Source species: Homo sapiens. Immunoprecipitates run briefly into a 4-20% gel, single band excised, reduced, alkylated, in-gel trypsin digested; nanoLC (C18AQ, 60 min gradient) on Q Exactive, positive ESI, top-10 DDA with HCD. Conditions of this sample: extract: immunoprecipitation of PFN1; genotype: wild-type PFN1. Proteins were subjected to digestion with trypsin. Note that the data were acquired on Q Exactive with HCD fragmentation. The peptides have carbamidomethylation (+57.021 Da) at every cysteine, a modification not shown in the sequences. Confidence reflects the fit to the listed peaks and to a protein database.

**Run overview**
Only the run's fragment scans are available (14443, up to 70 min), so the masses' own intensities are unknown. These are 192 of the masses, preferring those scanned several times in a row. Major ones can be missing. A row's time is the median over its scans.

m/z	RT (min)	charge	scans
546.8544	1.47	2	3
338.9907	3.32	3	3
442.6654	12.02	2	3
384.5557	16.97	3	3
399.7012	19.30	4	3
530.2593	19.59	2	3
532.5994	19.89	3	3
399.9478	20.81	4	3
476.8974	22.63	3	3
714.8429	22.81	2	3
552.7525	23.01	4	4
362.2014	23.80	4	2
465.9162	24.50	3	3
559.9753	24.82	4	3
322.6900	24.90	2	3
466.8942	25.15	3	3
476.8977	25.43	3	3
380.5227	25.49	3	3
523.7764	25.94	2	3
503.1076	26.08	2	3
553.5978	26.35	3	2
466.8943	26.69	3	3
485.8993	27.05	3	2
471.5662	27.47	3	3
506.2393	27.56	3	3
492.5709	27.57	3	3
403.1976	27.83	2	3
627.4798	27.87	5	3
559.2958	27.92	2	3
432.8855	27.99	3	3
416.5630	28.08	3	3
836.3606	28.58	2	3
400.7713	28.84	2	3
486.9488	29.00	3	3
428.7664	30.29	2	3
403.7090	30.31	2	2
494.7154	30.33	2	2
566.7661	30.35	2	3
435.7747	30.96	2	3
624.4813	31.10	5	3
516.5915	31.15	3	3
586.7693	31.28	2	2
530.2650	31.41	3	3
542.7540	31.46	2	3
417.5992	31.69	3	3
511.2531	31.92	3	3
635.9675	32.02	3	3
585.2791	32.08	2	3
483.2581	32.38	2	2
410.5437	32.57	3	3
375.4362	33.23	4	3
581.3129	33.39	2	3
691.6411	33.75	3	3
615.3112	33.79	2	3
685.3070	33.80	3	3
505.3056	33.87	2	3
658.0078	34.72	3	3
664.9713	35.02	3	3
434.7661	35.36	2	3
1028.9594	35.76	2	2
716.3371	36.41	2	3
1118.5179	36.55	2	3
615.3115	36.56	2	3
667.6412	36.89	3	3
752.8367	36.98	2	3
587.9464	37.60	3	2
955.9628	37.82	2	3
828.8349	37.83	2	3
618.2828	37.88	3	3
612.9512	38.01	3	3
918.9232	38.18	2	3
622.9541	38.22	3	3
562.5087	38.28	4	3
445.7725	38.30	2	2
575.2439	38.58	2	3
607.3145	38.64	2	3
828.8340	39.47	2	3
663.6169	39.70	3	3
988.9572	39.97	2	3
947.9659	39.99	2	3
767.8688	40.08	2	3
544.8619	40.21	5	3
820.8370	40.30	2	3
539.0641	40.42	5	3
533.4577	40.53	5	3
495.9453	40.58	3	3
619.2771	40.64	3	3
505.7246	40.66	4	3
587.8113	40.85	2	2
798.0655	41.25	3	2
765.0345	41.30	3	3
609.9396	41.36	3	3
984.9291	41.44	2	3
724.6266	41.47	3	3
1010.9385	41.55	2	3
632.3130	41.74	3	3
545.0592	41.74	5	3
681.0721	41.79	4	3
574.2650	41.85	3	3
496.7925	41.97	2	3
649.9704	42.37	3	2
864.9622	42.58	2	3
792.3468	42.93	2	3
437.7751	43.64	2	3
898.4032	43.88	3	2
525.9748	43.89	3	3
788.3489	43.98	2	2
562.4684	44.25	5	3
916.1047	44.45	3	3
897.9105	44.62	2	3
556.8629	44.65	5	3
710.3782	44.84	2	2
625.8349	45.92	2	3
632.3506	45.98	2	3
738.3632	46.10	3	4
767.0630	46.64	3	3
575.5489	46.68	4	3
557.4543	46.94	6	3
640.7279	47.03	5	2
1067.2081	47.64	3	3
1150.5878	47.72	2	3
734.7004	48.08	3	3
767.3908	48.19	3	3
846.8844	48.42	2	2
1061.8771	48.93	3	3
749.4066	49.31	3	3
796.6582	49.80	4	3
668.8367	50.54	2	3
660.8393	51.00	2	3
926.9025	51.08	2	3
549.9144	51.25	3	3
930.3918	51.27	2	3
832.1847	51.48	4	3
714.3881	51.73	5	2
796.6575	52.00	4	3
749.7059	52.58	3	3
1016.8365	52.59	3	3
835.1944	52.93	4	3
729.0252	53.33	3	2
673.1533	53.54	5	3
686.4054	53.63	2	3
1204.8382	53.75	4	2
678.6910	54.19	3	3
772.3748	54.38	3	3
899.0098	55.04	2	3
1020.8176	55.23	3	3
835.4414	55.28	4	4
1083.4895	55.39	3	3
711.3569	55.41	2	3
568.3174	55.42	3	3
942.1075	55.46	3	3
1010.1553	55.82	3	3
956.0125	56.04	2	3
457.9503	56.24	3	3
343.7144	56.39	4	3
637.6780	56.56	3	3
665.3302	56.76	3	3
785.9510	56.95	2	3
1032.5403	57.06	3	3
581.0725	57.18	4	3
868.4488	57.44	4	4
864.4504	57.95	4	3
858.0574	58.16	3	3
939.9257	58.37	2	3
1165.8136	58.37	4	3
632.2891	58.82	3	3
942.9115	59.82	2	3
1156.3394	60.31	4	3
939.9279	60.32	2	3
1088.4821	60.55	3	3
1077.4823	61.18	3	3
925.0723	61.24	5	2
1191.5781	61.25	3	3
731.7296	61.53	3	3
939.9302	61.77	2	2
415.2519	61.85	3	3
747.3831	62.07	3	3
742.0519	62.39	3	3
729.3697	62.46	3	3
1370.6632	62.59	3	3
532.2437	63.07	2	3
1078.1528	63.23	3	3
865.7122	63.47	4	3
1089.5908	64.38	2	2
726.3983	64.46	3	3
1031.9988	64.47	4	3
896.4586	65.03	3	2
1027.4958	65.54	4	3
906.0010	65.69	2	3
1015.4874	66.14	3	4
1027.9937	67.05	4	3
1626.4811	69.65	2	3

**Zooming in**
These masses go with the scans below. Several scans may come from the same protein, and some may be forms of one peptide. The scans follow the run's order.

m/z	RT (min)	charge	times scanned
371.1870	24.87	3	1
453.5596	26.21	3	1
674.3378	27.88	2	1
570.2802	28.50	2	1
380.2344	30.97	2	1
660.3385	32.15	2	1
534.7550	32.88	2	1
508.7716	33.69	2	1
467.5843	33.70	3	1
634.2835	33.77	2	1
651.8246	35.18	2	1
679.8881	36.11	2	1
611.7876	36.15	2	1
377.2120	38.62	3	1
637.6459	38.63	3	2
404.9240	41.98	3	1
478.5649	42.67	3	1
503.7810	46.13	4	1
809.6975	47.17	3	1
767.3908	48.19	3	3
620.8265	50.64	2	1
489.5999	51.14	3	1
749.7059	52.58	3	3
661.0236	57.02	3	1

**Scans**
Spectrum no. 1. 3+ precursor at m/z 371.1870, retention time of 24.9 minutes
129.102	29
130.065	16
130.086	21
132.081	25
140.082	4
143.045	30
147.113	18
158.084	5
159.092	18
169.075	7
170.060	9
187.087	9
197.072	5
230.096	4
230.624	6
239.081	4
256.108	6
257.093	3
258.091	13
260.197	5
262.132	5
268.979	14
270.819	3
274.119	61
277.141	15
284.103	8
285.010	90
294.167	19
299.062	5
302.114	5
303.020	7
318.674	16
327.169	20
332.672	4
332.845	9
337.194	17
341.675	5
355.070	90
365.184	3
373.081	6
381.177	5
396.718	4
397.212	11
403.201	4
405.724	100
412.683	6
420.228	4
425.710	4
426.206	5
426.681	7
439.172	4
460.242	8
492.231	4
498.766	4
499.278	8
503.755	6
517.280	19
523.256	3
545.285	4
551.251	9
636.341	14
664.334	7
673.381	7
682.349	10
Explained peaks: 147.113 -> y1; 260.197 -> y2; 420.228 -> y3; 517.280 -> y4; 673.381 -> y5; 337.194 -> y5^2; 405.724 -> y6^2; 270.819 -> y6^3; 498.766 -> y7^2; 332.845 -> y7^3; 302.114 -> b2; 439.172 -> b3; 426.681 -> b6^2; 129.102 -> y1-18; 130.086 -> y1-17; 403.201 -> y3-17; 397.212 -> y6-17^2; 284.103 -> b2-18; 274.119 -> a2; 365.184 -> precursor-18^3; 551.251 -> internal HRPC; 159.092 -> imm. W
Best candidate: DWHRPCLK [99%]

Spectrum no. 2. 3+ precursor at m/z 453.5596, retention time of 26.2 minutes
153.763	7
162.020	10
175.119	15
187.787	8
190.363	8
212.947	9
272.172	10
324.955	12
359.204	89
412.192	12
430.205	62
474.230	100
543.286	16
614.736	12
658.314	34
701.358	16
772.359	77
Explained peaks: 175.119 -> y1; 272.172 -> y2; 359.204 -> y3; 474.230 -> y4; 701.358 -> y6; 430.205 -> b4; 543.286 -> b5; 658.314 -> b6; 772.359 -> b7; 412.192 -> b4-18
Best candidate: RGESLDNLDSPR [99%]

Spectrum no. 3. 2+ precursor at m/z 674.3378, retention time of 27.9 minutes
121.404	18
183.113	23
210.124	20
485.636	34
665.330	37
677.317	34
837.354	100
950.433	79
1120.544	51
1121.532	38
Explained peaks: 677.317 -> y6; 837.354 -> y7; 950.433 -> y8; 1120.544 -> y10; 210.124 -> b2-18; 665.330 -> precursor-18^2
Best candidate: QVGIICGQESTR [90%]

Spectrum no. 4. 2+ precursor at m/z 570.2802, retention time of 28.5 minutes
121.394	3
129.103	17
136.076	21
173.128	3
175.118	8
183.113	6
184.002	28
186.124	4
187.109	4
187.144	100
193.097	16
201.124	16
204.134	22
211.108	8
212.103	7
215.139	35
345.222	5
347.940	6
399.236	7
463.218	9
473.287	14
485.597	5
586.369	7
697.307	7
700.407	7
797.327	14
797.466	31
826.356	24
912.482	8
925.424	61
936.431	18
Explained peaks: 204.134 -> y2; 697.307 -> y6; 826.356 -> y7; 925.424 -> y8; 463.218 -> y8^2; 215.139 -> b2; 936.431 -> b8; 129.103 -> y1-18; 186.124 -> y2-18; 187.109 -> y2-17; 187.144 -> a2
Best candidate: TIVEEVQDGK and a sodium ion in place of a proton (+21.982 Da), position not fixed by the fragments [40%]

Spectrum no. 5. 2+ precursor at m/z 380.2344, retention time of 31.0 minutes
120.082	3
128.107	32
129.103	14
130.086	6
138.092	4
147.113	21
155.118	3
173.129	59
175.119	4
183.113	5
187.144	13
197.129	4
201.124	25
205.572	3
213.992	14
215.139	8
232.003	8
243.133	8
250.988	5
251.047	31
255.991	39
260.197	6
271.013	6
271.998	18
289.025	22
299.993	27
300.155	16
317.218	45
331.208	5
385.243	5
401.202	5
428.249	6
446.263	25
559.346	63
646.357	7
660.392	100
Explained peaks: 147.113 -> y1; 260.197 -> y2; 317.218 -> y3; 446.263 -> y4; 559.346 -> y5; 660.392 -> y6; 201.124 -> b2; 129.103 -> y1-18; 130.086 -> y1-17; 428.249 -> y4-18; 183.113 -> b2-18; 173.129 -> a2; 187.144 -> internal TL-28; 197.129 -> internal TL-18; 215.139 -> internal TL; 243.133 -> internal LE; 300.155 -> internal LEG; 401.202 -> internal TLEG
Best candidate: VTLEGLK [99%]

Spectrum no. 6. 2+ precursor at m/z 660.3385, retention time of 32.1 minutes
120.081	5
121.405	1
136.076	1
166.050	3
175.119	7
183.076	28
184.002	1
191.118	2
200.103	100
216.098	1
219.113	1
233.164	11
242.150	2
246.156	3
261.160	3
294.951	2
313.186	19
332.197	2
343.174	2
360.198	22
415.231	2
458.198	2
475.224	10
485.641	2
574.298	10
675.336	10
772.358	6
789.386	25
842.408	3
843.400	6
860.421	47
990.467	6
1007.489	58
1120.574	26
Explained peaks: 175.119 -> y1; 246.156 -> y2; 360.198 -> y3; 475.224 -> y4; 574.298 -> y5; 675.336 -> y6; 789.386 -> y7; 860.421 -> y8; 1007.489 -> y9; 1120.574 -> y10; 200.103 -> b2; 313.186 -> b3; 343.174 -> y3-17; 458.198 -> y4-17; 772.358 -> y7-17; 842.408 -> y8-18; 843.400 -> y8-17; 990.467 -> y9-17; 183.076 -> b2-17; 191.118 -> internal FA-28; 216.098 -> internal NT; 219.113 -> internal FA; 233.164 -> internal IF-28; 242.150 -> internal QI; 261.160 -> internal IF; 332.197 -> internal IFA; 120.081 -> imm. F
Best candidate: AQIFANTVDNAR [99%]

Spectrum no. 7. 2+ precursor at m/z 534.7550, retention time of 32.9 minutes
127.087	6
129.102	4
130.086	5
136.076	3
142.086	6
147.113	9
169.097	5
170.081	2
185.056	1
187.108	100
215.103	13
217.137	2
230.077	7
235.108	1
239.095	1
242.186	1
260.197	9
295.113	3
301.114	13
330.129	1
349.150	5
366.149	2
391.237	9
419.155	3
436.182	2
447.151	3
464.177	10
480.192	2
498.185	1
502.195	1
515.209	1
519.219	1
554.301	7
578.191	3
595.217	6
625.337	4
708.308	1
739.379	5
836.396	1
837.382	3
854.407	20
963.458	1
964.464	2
Explained peaks: 147.113 -> y1; 260.197 -> y2; 391.237 -> y3; 554.301 -> y4; 625.337 -> y5; 739.379 -> y6; 854.407 -> y7; 215.103 -> b2; 330.129 -> b3; 515.209 -> b5; 129.102 -> y1-18; 130.086 -> y1-17; 242.186 -> y2-18; 836.396 -> y7-18; 837.382 -> y7-17; 498.185 -> b5-17; 187.108 -> a2; 230.077 -> internal DN; 235.108 -> internal AY; 295.113 -> internal YM; 301.114 -> internal DNA; 349.150 -> internal NAY; 366.149 -> internal AYM; 464.177 -> internal DNAY; 480.192 -> internal NAYM; 136.076 -> imm. Y
Best candidate: DVDNAYMIK [99%]

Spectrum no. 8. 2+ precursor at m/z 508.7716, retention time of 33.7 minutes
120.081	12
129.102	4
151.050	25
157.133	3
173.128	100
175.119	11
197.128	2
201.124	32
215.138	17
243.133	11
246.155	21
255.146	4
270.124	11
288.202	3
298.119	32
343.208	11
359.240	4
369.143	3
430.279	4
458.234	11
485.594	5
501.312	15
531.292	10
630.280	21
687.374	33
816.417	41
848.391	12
Explained peaks: 175.119 -> y1; 288.202 -> y2; 359.240 -> y3; 430.279 -> y4; 501.312 -> y5; 687.374 -> y7; 816.417 -> y8; 201.124 -> b2; 173.128 -> a2; 215.138 -> internal LE-28; 243.133 -> internal LE
Best candidate: SLEGEAAALR [99%]

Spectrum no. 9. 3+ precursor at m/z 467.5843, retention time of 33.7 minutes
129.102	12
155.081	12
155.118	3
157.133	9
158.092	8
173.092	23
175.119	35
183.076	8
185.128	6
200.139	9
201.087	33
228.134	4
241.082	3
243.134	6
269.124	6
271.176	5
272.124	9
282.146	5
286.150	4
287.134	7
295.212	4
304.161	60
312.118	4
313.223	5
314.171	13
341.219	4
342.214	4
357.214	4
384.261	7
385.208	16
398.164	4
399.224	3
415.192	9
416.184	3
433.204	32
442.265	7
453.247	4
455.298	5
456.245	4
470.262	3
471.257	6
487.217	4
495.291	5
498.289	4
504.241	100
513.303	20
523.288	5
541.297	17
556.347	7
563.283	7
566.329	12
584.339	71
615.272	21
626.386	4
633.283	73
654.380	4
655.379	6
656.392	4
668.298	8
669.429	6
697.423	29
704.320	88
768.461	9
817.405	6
Explained peaks: 175.119 -> y1; 304.161 -> y2; 433.204 -> y3; 504.241 -> y4; 633.283 -> y5; 704.320 -> y6; 817.405 -> y7; 200.139 -> b2; 313.223 -> b3; 442.265 -> b4; 513.303 -> b5; 584.339 -> b6; 697.423 -> b7; 768.461 -> b8; 158.092 -> y1-17; 286.150 -> y2-18; 287.134 -> y2-17; 415.192 -> y3-18; 487.217 -> y4-17; 615.272 -> y5-18; 295.212 -> b3-18; 495.291 -> b5-18; 566.329 -> b6-18; 556.347 -> a6; 669.429 -> a7; 157.133 -> internal AI-28; 173.092 -> internal EA-28; 183.076 -> internal EA-18; 185.128 -> internal AI; 201.087 -> internal EA; 243.134 -> internal LE; 272.124 -> internal EAA; 314.171 -> internal LEA; 385.208 -> internal LEAA
Best candidate: AKLEAAIAEAEER [99%]

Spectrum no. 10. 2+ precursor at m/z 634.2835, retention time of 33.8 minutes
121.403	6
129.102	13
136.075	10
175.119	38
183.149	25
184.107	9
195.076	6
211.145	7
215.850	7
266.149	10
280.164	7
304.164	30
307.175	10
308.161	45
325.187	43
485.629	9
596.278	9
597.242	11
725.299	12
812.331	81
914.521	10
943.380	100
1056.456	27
Explained peaks: 175.119 -> y1; 597.242 -> y4; 725.299 -> y5; 812.331 -> y6; 943.380 -> y7; 1056.456 -> y8; 325.187 -> b3; 195.076 -> b2-17; 307.175 -> b3-18; 308.161 -> b3-17; 184.107 -> a2; 183.149 -> internal PI-28; 211.145 -> internal PI
Best candidate: NPIMSQCFDR [99%]

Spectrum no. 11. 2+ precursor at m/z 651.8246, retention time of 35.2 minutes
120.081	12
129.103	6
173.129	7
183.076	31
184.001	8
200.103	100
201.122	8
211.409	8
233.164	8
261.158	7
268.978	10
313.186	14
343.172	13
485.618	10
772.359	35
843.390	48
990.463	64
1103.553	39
Explained peaks: 343.172 -> y3; 772.359 -> y7; 843.390 -> y8; 990.463 -> y9; 1103.553 -> y10; 200.103 -> b2; 313.186 -> b3; 183.076 -> b2-17; 173.129 -> internal TV-28; 201.122 -> internal TV; 233.164 -> internal IF-28; 261.158 -> internal IF; 120.081 -> imm. F
Best candidate: AQIFANTVDN(-17.03)AR [35%]

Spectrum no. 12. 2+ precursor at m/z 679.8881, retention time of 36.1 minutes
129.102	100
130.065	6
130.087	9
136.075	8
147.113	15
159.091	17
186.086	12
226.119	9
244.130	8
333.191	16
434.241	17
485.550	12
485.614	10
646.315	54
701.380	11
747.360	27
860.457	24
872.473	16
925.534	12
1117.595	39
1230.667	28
Explained peaks: 147.113 -> y1; 333.191 -> y2; 434.241 -> y3; 646.315 -> y5; 747.360 -> y6; 860.457 -> y7; 1117.595 -> y10; 1230.667 -> y11; 925.534 -> b9; 129.102 -> y1-18; 130.087 -> y1-17; 159.091 -> imm. W
Best candidate: KLGTVITPDTWK [99%]

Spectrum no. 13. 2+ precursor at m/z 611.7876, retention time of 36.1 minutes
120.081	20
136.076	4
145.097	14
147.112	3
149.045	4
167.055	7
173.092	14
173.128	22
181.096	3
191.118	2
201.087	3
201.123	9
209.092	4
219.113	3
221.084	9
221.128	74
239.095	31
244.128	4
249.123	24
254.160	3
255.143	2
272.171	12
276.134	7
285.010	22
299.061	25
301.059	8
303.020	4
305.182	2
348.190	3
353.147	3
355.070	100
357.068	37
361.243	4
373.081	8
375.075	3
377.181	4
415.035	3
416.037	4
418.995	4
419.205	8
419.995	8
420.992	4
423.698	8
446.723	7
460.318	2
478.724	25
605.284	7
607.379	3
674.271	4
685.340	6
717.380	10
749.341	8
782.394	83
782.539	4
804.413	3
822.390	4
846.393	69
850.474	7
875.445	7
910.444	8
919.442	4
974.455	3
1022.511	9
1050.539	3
Explained peaks: 272.171 -> y2; 419.205 -> y3; 605.284 -> y4; 749.341 -> y6; 846.393 -> y7; 423.698 -> y7^2; 974.455 -> y8; 249.123 -> b2; 377.181 -> b3; 254.160 -> y2-18; 255.143 -> y2-17; 685.340 -> y6-64; 782.394 -> y7-64; 478.724 -> y8-18^2; 221.128 -> a2; 120.081 -> imm. F
Best candidate: TFQPGSWM(+15.99)PR [99%]

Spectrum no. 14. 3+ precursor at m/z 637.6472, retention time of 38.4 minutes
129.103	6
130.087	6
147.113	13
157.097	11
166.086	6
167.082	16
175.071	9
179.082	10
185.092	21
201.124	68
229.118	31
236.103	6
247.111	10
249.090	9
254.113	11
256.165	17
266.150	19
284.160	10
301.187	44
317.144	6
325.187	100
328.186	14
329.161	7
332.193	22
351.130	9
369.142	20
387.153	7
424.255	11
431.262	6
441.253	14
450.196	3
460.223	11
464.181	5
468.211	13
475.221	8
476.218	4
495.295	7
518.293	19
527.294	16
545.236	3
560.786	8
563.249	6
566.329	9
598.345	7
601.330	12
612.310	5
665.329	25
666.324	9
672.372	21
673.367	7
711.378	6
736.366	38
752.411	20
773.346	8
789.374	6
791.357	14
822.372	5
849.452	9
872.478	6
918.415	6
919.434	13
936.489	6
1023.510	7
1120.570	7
Explained peaks: -
Best candidate: unassigned

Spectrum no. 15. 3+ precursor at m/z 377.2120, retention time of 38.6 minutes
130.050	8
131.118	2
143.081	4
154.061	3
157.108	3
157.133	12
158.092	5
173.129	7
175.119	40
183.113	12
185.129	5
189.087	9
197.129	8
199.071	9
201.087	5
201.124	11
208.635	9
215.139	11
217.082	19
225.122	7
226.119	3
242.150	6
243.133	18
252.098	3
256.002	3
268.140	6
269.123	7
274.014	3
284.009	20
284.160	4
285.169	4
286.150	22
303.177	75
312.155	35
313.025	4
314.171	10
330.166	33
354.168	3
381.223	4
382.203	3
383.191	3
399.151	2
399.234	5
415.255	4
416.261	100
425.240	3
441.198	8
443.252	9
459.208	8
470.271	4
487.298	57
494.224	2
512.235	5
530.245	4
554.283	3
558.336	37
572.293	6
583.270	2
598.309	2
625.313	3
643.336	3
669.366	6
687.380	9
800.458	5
Explained peaks: 175.119 -> y1; 303.177 -> y2; 416.261 -> y3; 208.635 -> y3^2; 487.298 -> y4; 558.336 -> y5; 687.380 -> y6; 800.458 -> y7; 201.124 -> b2; 330.166 -> b3; 443.252 -> b4; 572.293 -> b5; 643.336 -> b6; 157.108 -> y1-18; 158.092 -> y1-17; 285.169 -> y2-18; 286.150 -> y2-17; 399.234 -> y3-17; 470.271 -> y4-17; 669.366 -> y6-18; 183.113 -> b2-18; 312.155 -> b3-18; 425.240 -> b4-18; 554.283 -> b5-18; 625.313 -> b6-18; 173.129 -> a2; 415.255 -> a4; 143.081 -> internal AA; 157.133 -> internal AL-28; 185.129 -> internal AL; 189.087 -> internal SE-28; 199.071 -> internal SE-18; 201.087 -> internal EA; 215.139 -> internal EL-28; 217.082 -> internal SE; 225.122 -> internal EL-18; 242.150 -> internal LQ; 243.133 -> internal EL; 314.171 -> internal LEA; 459.208 -> internal SELE
Best candidate: LSELEAALQR [99%]

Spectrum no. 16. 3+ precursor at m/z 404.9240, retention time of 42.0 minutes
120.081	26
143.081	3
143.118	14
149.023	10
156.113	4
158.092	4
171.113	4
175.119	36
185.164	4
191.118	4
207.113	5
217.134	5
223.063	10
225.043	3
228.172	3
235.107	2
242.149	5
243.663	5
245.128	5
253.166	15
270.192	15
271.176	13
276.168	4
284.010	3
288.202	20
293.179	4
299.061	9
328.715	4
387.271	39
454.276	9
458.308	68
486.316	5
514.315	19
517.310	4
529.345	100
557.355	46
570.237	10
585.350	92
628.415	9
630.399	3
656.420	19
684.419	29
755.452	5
Explained peaks: 175.119 -> y1; 288.202 -> y2; 387.271 -> y3; 458.308 -> y4; 529.345 -> y5; 628.415 -> y6; 270.192 -> b2; 514.315 -> b4; 585.350 -> b5; 293.179 -> b5^2; 684.419 -> b6; 755.452 -> b7; 158.092 -> y1-17; 271.176 -> y2-17; 253.166 -> b2-17; 454.276 -> b9-18^2; 486.316 -> a4; 557.355 -> a5; 656.420 -> a6; 143.081 -> internal AA; 143.118 -> internal AV-28; 171.113 -> internal AV; 217.134 -> internal PF-28; 242.149 -> internal AVA; 245.128 -> internal PF; 120.081 -> imm. F
Best candidate: IRPFAVAAVLR [99%]

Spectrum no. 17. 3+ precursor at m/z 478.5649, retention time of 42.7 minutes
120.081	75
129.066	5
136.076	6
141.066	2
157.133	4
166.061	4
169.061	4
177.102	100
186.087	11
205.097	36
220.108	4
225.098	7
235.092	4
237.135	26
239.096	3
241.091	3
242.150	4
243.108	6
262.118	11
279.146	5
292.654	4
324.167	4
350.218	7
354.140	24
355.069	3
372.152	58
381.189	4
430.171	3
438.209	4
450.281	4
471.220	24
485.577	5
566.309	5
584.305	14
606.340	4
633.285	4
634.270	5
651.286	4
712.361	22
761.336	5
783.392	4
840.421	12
Explained peaks: 235.092 -> y2; 372.152 -> y3; 471.220 -> y4; 584.305 -> y5; 292.654 -> y5^2; 712.361 -> y7; 783.392 -> y8; 840.421 -> y9; 205.097 -> b2; 262.118 -> b3; 651.286 -> b7; 354.140 -> y3-18; 633.285 -> b7-18; 634.270 -> b7-17; 761.336 -> b9-18; 177.102 -> a2; 129.066 -> internal GA; 186.087 -> internal GQ; 225.098 -> internal HS; 237.135 -> internal VH; 242.150 -> internal GAL; 243.108 -> internal GQG; 324.167 -> internal VHS; 350.218 -> internal LVH; 120.081 -> imm. F
Best candidate: GFGFGQGAGALVHSE [99%]

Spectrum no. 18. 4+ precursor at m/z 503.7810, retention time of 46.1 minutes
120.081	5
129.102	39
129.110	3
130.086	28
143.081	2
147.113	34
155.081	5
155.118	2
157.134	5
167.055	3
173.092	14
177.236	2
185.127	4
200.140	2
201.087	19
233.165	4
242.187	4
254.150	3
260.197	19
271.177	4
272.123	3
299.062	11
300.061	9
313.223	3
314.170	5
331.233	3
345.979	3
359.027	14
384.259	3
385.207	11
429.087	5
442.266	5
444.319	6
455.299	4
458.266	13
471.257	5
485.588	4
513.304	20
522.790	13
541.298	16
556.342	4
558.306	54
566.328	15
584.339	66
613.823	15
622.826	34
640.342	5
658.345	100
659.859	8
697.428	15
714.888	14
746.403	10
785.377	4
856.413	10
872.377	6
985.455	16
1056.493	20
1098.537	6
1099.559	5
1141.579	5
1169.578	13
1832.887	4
Compared with scan 9, the neutral mass is about 611.36 Da heavier. Shared peaks include scan 9's b2, b3, b4, b5, b6 and b7.
Explained peaks: 147.113 -> y1; 260.197 -> y2; 331.233 -> y3; 444.319 -> y4; 458.266 -> y8^2; 522.790 -> y9^2; 558.306 -> y10^2; 622.826 -> y11^2; 658.345 -> y12^2; 714.888 -> y13^2; 200.140 -> b2; 313.223 -> b3; 442.266 -> b4; 513.304 -> b5; 584.339 -> b6; 697.428 -> b7; 613.823 -> b12^2; 129.102 -> y1-18; 130.086 -> y1-17; 242.187 -> y2-18; 566.328 -> b6-18; 556.342 -> a6; 143.081 -> internal AA; 157.134 -> internal AI-28; 173.092 -> internal EA-28; 185.127 -> internal AI; 201.087 -> internal EA; 272.123 -> internal EAA; 314.170 -> internal LEA; 385.207 -> internal LEAA
Best candidate: AKLEAAIAEAEERGELALK [99%]

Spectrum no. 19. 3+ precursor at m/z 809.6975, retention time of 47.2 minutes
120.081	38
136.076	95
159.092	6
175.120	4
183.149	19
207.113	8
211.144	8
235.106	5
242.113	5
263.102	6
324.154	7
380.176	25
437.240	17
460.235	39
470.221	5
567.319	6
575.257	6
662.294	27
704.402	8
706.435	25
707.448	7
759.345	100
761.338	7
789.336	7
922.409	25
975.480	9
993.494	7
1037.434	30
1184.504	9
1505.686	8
Explained peaks: 175.120 -> y1; 460.235 -> y4; 575.257 -> y5; 662.294 -> y6; 759.345 -> y7; 380.176 -> y7^2; 922.409 -> y8; 1037.434 -> y9; 1184.504 -> y10; 211.144 -> b2; 437.240 -> b4; 704.402 -> b7; 993.494 -> b10; 1505.686 -> b14; 975.480 -> b10-18; 183.149 -> a2; 207.113 -> internal SF-28; 235.106 -> internal SF; 263.102 -> internal FD; 324.154 -> internal PPE; 120.081 -> imm. F; 136.076 -> imm. Y
Best candidate: LPPEPGLSDSYSFDYPSDMGPR [99%]

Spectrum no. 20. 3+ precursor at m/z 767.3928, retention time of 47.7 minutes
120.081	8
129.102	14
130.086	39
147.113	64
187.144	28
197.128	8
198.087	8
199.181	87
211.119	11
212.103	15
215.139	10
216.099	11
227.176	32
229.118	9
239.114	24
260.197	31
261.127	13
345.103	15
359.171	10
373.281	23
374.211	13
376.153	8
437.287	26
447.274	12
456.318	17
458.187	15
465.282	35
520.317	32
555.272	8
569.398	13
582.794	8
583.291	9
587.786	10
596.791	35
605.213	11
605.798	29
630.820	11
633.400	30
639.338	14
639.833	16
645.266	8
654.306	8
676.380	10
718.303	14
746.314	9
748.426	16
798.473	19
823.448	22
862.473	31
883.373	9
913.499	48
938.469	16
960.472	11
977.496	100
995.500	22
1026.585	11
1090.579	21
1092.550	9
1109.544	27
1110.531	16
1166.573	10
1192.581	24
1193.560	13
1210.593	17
Explained peaks: -
Best candidate: no confident match
Several fragments fit a peptide of similar m/z: IITHPNFNGNTLDNDIM(+15.99)LIK (3+, m/z 767.06): 147.113 -> y1; 227.176 -> b2; 260.197 -> y2; 373.281 -> y3; 465.282 -> b4; 520.317 -> y4; 633.400 -> y5; 676.380 -> b6; 748.426 -> y6; 823.448 -> b7; 862.473 -> y7; 977.496 -> y8; 1090.579 -> y9

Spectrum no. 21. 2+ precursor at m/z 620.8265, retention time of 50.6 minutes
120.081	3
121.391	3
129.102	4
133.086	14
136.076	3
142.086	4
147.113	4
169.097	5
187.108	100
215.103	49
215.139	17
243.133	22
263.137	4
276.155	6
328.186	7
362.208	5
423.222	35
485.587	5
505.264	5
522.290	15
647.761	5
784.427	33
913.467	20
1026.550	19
Explained peaks: 147.113 -> y1; 276.155 -> y2; 423.222 -> y3; 522.290 -> y4; 784.427 -> y6; 913.467 -> y7; 1026.550 -> y8; 215.103 -> b2; 328.186 -> b3; 129.102 -> y1-18; 505.264 -> y4-17; 187.108 -> a2; 215.139 -> internal LE-28; 243.133 -> internal LE; 263.137 -> internal YV; 362.208 -> internal YVV; 120.081 -> imm. F; 136.076 -> imm. Y
Best candidate: DVLEYVVFEK [99%]

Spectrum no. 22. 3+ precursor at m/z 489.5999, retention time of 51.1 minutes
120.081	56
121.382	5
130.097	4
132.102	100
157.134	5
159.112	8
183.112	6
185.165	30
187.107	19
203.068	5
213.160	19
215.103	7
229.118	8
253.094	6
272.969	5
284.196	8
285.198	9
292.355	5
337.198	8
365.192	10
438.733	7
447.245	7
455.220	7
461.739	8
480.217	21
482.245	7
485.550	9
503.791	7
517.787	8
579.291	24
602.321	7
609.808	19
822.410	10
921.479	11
Explained peaks: 132.102 -> y1; 365.192 -> b4; 480.217 -> b5; 579.291 -> b6; 822.410 -> b8; 921.479 -> b9; 517.787 -> b10^2; 213.160 -> y2-18; 609.808 -> b12-18^2; 337.198 -> a4; 159.112 -> internal SV-28; 187.107 -> internal SV; 203.068 -> internal DS; 215.103 -> internal DV; 229.118 -> internal LD; 253.094 -> internal HD
Best candidate: GAVHDVKDVLDSVL [99%]

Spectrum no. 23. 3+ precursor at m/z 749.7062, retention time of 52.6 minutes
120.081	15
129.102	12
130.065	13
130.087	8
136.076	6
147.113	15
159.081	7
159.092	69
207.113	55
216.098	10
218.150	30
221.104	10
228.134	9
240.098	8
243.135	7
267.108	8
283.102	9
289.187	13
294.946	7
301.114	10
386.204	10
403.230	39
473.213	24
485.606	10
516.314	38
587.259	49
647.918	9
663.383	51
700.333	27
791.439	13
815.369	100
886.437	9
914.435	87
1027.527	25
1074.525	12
Explained peaks: 147.113 -> y1; 218.150 -> y2; 289.187 -> y3; 403.230 -> y4; 516.314 -> y5; 663.383 -> y6; 791.439 -> y7; 815.369 -> b7; 914.435 -> b8; 1027.527 -> b9; 129.102 -> y1-18; 130.087 -> y1-17; 386.204 -> y4-17; 1074.525 -> y10-17; 886.437 -> a8; 228.134 -> internal NI; 243.135 -> internal IE; 283.102 -> internal EGN-18; 301.114 -> internal EGN; 120.081 -> imm. F
Best candidate: LGEHNIEVLEGNEQFINAAK + a sodium ion in place of a proton (+21.982 Da) (site open) [90%]

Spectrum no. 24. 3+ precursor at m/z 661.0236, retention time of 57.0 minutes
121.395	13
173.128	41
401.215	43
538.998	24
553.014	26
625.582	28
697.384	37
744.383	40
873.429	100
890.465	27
Explained peaks: 401.215 -> y3; 744.383 -> y6; 873.429 -> y7; 697.384 -> b6
Best candidate: QQLVEVIGQLEETLPER [90%]

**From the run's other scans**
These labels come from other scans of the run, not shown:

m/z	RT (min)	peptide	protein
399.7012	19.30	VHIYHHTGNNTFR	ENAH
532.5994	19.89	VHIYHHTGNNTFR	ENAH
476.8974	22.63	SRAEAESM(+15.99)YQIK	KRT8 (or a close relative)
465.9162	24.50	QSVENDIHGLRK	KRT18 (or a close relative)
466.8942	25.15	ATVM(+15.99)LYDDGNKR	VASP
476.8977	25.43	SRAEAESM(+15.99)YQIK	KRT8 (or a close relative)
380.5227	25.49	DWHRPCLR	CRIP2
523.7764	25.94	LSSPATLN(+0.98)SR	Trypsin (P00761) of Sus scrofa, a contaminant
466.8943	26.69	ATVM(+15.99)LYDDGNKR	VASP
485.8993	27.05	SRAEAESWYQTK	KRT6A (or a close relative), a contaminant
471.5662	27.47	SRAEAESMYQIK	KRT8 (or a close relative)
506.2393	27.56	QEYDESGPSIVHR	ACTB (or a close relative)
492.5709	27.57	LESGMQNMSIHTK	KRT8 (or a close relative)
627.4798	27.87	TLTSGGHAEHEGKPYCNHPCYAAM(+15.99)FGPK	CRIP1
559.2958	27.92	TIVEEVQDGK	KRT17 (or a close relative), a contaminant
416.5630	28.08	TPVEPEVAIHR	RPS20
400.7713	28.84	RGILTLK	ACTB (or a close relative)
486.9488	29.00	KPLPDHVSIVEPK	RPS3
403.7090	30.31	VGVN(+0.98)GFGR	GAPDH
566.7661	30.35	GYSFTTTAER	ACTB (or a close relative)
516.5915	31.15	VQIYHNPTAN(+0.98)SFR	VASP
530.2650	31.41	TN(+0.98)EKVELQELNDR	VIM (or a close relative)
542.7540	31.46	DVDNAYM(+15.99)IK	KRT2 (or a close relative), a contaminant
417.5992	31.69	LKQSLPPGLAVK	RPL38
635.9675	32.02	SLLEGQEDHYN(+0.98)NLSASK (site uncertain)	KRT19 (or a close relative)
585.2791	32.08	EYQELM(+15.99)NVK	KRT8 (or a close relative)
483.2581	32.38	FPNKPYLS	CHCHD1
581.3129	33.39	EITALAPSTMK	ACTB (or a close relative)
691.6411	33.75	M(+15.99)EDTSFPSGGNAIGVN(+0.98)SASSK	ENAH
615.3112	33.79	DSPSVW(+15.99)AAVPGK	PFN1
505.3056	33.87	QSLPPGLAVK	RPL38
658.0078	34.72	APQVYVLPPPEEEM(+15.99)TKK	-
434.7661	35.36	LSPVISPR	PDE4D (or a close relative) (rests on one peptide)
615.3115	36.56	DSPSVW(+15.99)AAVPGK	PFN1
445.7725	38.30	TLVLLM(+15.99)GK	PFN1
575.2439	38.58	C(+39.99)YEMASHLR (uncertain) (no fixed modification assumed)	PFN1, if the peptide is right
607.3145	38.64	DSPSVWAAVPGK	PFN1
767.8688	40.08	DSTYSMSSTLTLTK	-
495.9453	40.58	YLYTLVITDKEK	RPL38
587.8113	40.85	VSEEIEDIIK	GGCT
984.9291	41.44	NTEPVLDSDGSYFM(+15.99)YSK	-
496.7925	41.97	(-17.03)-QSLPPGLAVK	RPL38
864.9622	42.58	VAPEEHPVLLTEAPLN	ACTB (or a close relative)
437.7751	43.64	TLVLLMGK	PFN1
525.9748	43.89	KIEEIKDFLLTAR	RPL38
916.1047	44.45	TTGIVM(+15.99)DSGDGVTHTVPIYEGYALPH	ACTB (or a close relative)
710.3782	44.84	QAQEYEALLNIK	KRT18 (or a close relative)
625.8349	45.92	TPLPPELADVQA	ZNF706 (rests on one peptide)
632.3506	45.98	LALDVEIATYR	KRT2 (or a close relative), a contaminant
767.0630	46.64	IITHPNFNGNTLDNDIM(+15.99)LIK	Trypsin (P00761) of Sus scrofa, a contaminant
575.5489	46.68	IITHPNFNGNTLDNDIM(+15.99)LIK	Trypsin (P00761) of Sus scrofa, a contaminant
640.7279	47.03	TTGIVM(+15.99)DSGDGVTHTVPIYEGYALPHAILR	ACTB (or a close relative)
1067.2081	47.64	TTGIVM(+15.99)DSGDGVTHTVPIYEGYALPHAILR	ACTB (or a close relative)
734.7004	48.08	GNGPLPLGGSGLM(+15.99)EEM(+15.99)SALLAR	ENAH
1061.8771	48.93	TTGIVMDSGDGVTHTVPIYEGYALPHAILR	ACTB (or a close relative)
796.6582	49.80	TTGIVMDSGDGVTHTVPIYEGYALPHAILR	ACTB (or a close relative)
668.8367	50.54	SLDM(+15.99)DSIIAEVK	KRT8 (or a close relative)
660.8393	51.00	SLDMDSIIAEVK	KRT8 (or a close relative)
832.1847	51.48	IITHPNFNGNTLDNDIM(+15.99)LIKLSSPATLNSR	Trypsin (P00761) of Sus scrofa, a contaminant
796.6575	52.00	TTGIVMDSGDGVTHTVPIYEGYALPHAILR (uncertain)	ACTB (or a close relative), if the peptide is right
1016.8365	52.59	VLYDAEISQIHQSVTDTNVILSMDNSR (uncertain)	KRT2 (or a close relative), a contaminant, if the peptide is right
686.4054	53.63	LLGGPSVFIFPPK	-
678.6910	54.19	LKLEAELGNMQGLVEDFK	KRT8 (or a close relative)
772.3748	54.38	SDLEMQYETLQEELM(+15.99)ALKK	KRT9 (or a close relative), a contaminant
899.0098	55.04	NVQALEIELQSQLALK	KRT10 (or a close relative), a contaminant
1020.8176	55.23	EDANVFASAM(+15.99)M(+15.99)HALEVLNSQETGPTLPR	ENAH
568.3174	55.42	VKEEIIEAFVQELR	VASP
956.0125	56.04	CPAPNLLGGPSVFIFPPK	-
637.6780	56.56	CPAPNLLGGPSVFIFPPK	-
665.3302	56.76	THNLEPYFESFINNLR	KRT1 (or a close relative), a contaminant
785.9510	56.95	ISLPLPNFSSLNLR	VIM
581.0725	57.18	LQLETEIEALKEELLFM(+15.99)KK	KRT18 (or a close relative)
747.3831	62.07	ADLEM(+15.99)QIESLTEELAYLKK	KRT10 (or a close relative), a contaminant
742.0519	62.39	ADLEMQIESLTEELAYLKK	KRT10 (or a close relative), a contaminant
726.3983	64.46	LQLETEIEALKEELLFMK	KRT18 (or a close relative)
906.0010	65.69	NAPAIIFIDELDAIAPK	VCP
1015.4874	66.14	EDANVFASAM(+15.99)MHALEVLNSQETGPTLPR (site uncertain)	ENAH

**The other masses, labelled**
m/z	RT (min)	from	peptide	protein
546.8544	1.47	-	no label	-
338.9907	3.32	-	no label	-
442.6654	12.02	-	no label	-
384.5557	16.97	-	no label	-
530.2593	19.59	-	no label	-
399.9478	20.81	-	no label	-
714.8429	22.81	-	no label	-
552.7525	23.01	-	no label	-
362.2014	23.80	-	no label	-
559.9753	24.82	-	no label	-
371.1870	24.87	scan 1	DWHRPCLK	CRIP1
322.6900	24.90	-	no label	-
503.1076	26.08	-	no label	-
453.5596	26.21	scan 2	RGESLDNLDSPR	LMO7
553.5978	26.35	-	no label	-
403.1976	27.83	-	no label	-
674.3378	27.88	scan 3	QVGIICGQESTR	TAB1
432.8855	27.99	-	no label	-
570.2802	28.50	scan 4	TIVEEVQDGK and a sodium ion in place of a proton (+21.982 Da), position not fixed by the fragments (only a guess)	KRT17 (or a close relative), a contaminant, if the peptide is right
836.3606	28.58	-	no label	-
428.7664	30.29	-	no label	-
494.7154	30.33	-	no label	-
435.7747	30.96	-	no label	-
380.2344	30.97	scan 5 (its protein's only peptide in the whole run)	VTLEGLK	SPECC1 (rests on one peptide)
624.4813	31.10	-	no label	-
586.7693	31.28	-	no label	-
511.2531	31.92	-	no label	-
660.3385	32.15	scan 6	AQIFANTVDNAR	KRT18 (or a close relative)
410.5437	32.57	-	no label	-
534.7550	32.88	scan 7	DVDNAYMIK	KRT2 (or a close relative), a contaminant
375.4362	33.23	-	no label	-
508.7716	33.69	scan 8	SLEGEAAALR	NEFH
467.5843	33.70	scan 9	AKLEAAIAEAEER	KRT7 (or a close relative)
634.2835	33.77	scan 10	NPIMSQCFDR	MYO1C
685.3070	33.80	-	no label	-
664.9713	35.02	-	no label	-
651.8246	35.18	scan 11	AQIFANTVDN(-17.03)AR (only a guess)	KRT18 (or a close relative), if the peptide is right
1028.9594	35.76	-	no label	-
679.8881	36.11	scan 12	KLGTVITPDTWK	CRIPT
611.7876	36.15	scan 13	TFQPGSWM(+15.99)PR	NDUFAF2
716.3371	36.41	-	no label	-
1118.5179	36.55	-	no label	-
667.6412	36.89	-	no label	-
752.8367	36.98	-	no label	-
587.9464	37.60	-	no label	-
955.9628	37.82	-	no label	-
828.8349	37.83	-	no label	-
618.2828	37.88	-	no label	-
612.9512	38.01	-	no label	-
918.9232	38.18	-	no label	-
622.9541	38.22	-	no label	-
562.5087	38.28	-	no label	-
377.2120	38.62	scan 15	LSELEAALQR	KRT8 (or a close relative)
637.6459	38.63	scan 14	no label	-
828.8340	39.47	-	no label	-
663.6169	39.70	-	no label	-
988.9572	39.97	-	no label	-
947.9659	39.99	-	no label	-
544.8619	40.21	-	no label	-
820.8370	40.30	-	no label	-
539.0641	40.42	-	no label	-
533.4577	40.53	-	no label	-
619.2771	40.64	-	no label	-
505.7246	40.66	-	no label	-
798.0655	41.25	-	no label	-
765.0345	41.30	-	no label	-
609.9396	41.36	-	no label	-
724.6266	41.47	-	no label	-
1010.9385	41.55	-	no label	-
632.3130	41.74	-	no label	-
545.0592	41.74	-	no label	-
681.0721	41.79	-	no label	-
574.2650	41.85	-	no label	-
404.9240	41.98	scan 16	IRPFAVAAVLR	FARSB
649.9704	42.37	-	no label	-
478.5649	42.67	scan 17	GFGFGQGAGALVHSE	CSRP1
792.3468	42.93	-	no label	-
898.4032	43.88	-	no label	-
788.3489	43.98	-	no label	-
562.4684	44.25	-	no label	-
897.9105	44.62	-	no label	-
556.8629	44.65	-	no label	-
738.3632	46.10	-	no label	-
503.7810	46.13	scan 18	AKLEAAIAEAEERGELALK	KRT7 (or a close relative)
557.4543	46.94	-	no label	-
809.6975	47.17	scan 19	LPPEPGLSDSYSFDYPSDMGPR	RAVER1
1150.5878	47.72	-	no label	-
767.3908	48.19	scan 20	no label	-
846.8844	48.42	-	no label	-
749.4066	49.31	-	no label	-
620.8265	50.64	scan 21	DVLEYVVFEK	MRPL45
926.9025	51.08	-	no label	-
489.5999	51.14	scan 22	GAVHDVKDVLDSVL	DCD, a contaminant
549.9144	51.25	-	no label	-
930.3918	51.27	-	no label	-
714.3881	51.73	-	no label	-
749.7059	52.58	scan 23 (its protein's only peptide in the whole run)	LGEHNIEVLEGNEQFINAAK with a sodium ion in place of a proton (+21.982 Da) (unlocalised)	PRSS1 (or a close relative) (rests on one peptide)
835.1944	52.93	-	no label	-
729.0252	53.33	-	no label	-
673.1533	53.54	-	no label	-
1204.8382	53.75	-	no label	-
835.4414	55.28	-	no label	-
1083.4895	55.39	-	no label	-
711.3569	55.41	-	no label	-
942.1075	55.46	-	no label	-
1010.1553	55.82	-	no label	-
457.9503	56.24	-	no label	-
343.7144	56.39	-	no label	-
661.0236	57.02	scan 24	QQLVEVIGQLEETLPER	SYNM
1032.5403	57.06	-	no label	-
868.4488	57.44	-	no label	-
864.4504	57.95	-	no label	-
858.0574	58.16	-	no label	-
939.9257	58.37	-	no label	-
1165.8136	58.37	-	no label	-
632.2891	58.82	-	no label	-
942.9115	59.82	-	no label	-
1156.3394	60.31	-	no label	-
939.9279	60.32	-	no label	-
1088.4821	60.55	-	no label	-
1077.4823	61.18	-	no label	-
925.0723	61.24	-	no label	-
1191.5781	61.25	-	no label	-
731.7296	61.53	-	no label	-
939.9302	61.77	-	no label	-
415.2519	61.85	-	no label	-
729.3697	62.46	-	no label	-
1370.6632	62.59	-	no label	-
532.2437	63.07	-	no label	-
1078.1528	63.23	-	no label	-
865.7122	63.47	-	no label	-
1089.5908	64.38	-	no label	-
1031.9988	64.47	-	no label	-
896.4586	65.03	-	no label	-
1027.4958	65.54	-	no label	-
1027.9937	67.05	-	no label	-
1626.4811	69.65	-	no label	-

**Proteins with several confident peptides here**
- Scans 9 and 18: 2 peptides of Keratin, type II cytoskeletal 7 (KRT7, P08729). These scans cover residues 330-348 of its 469 residues.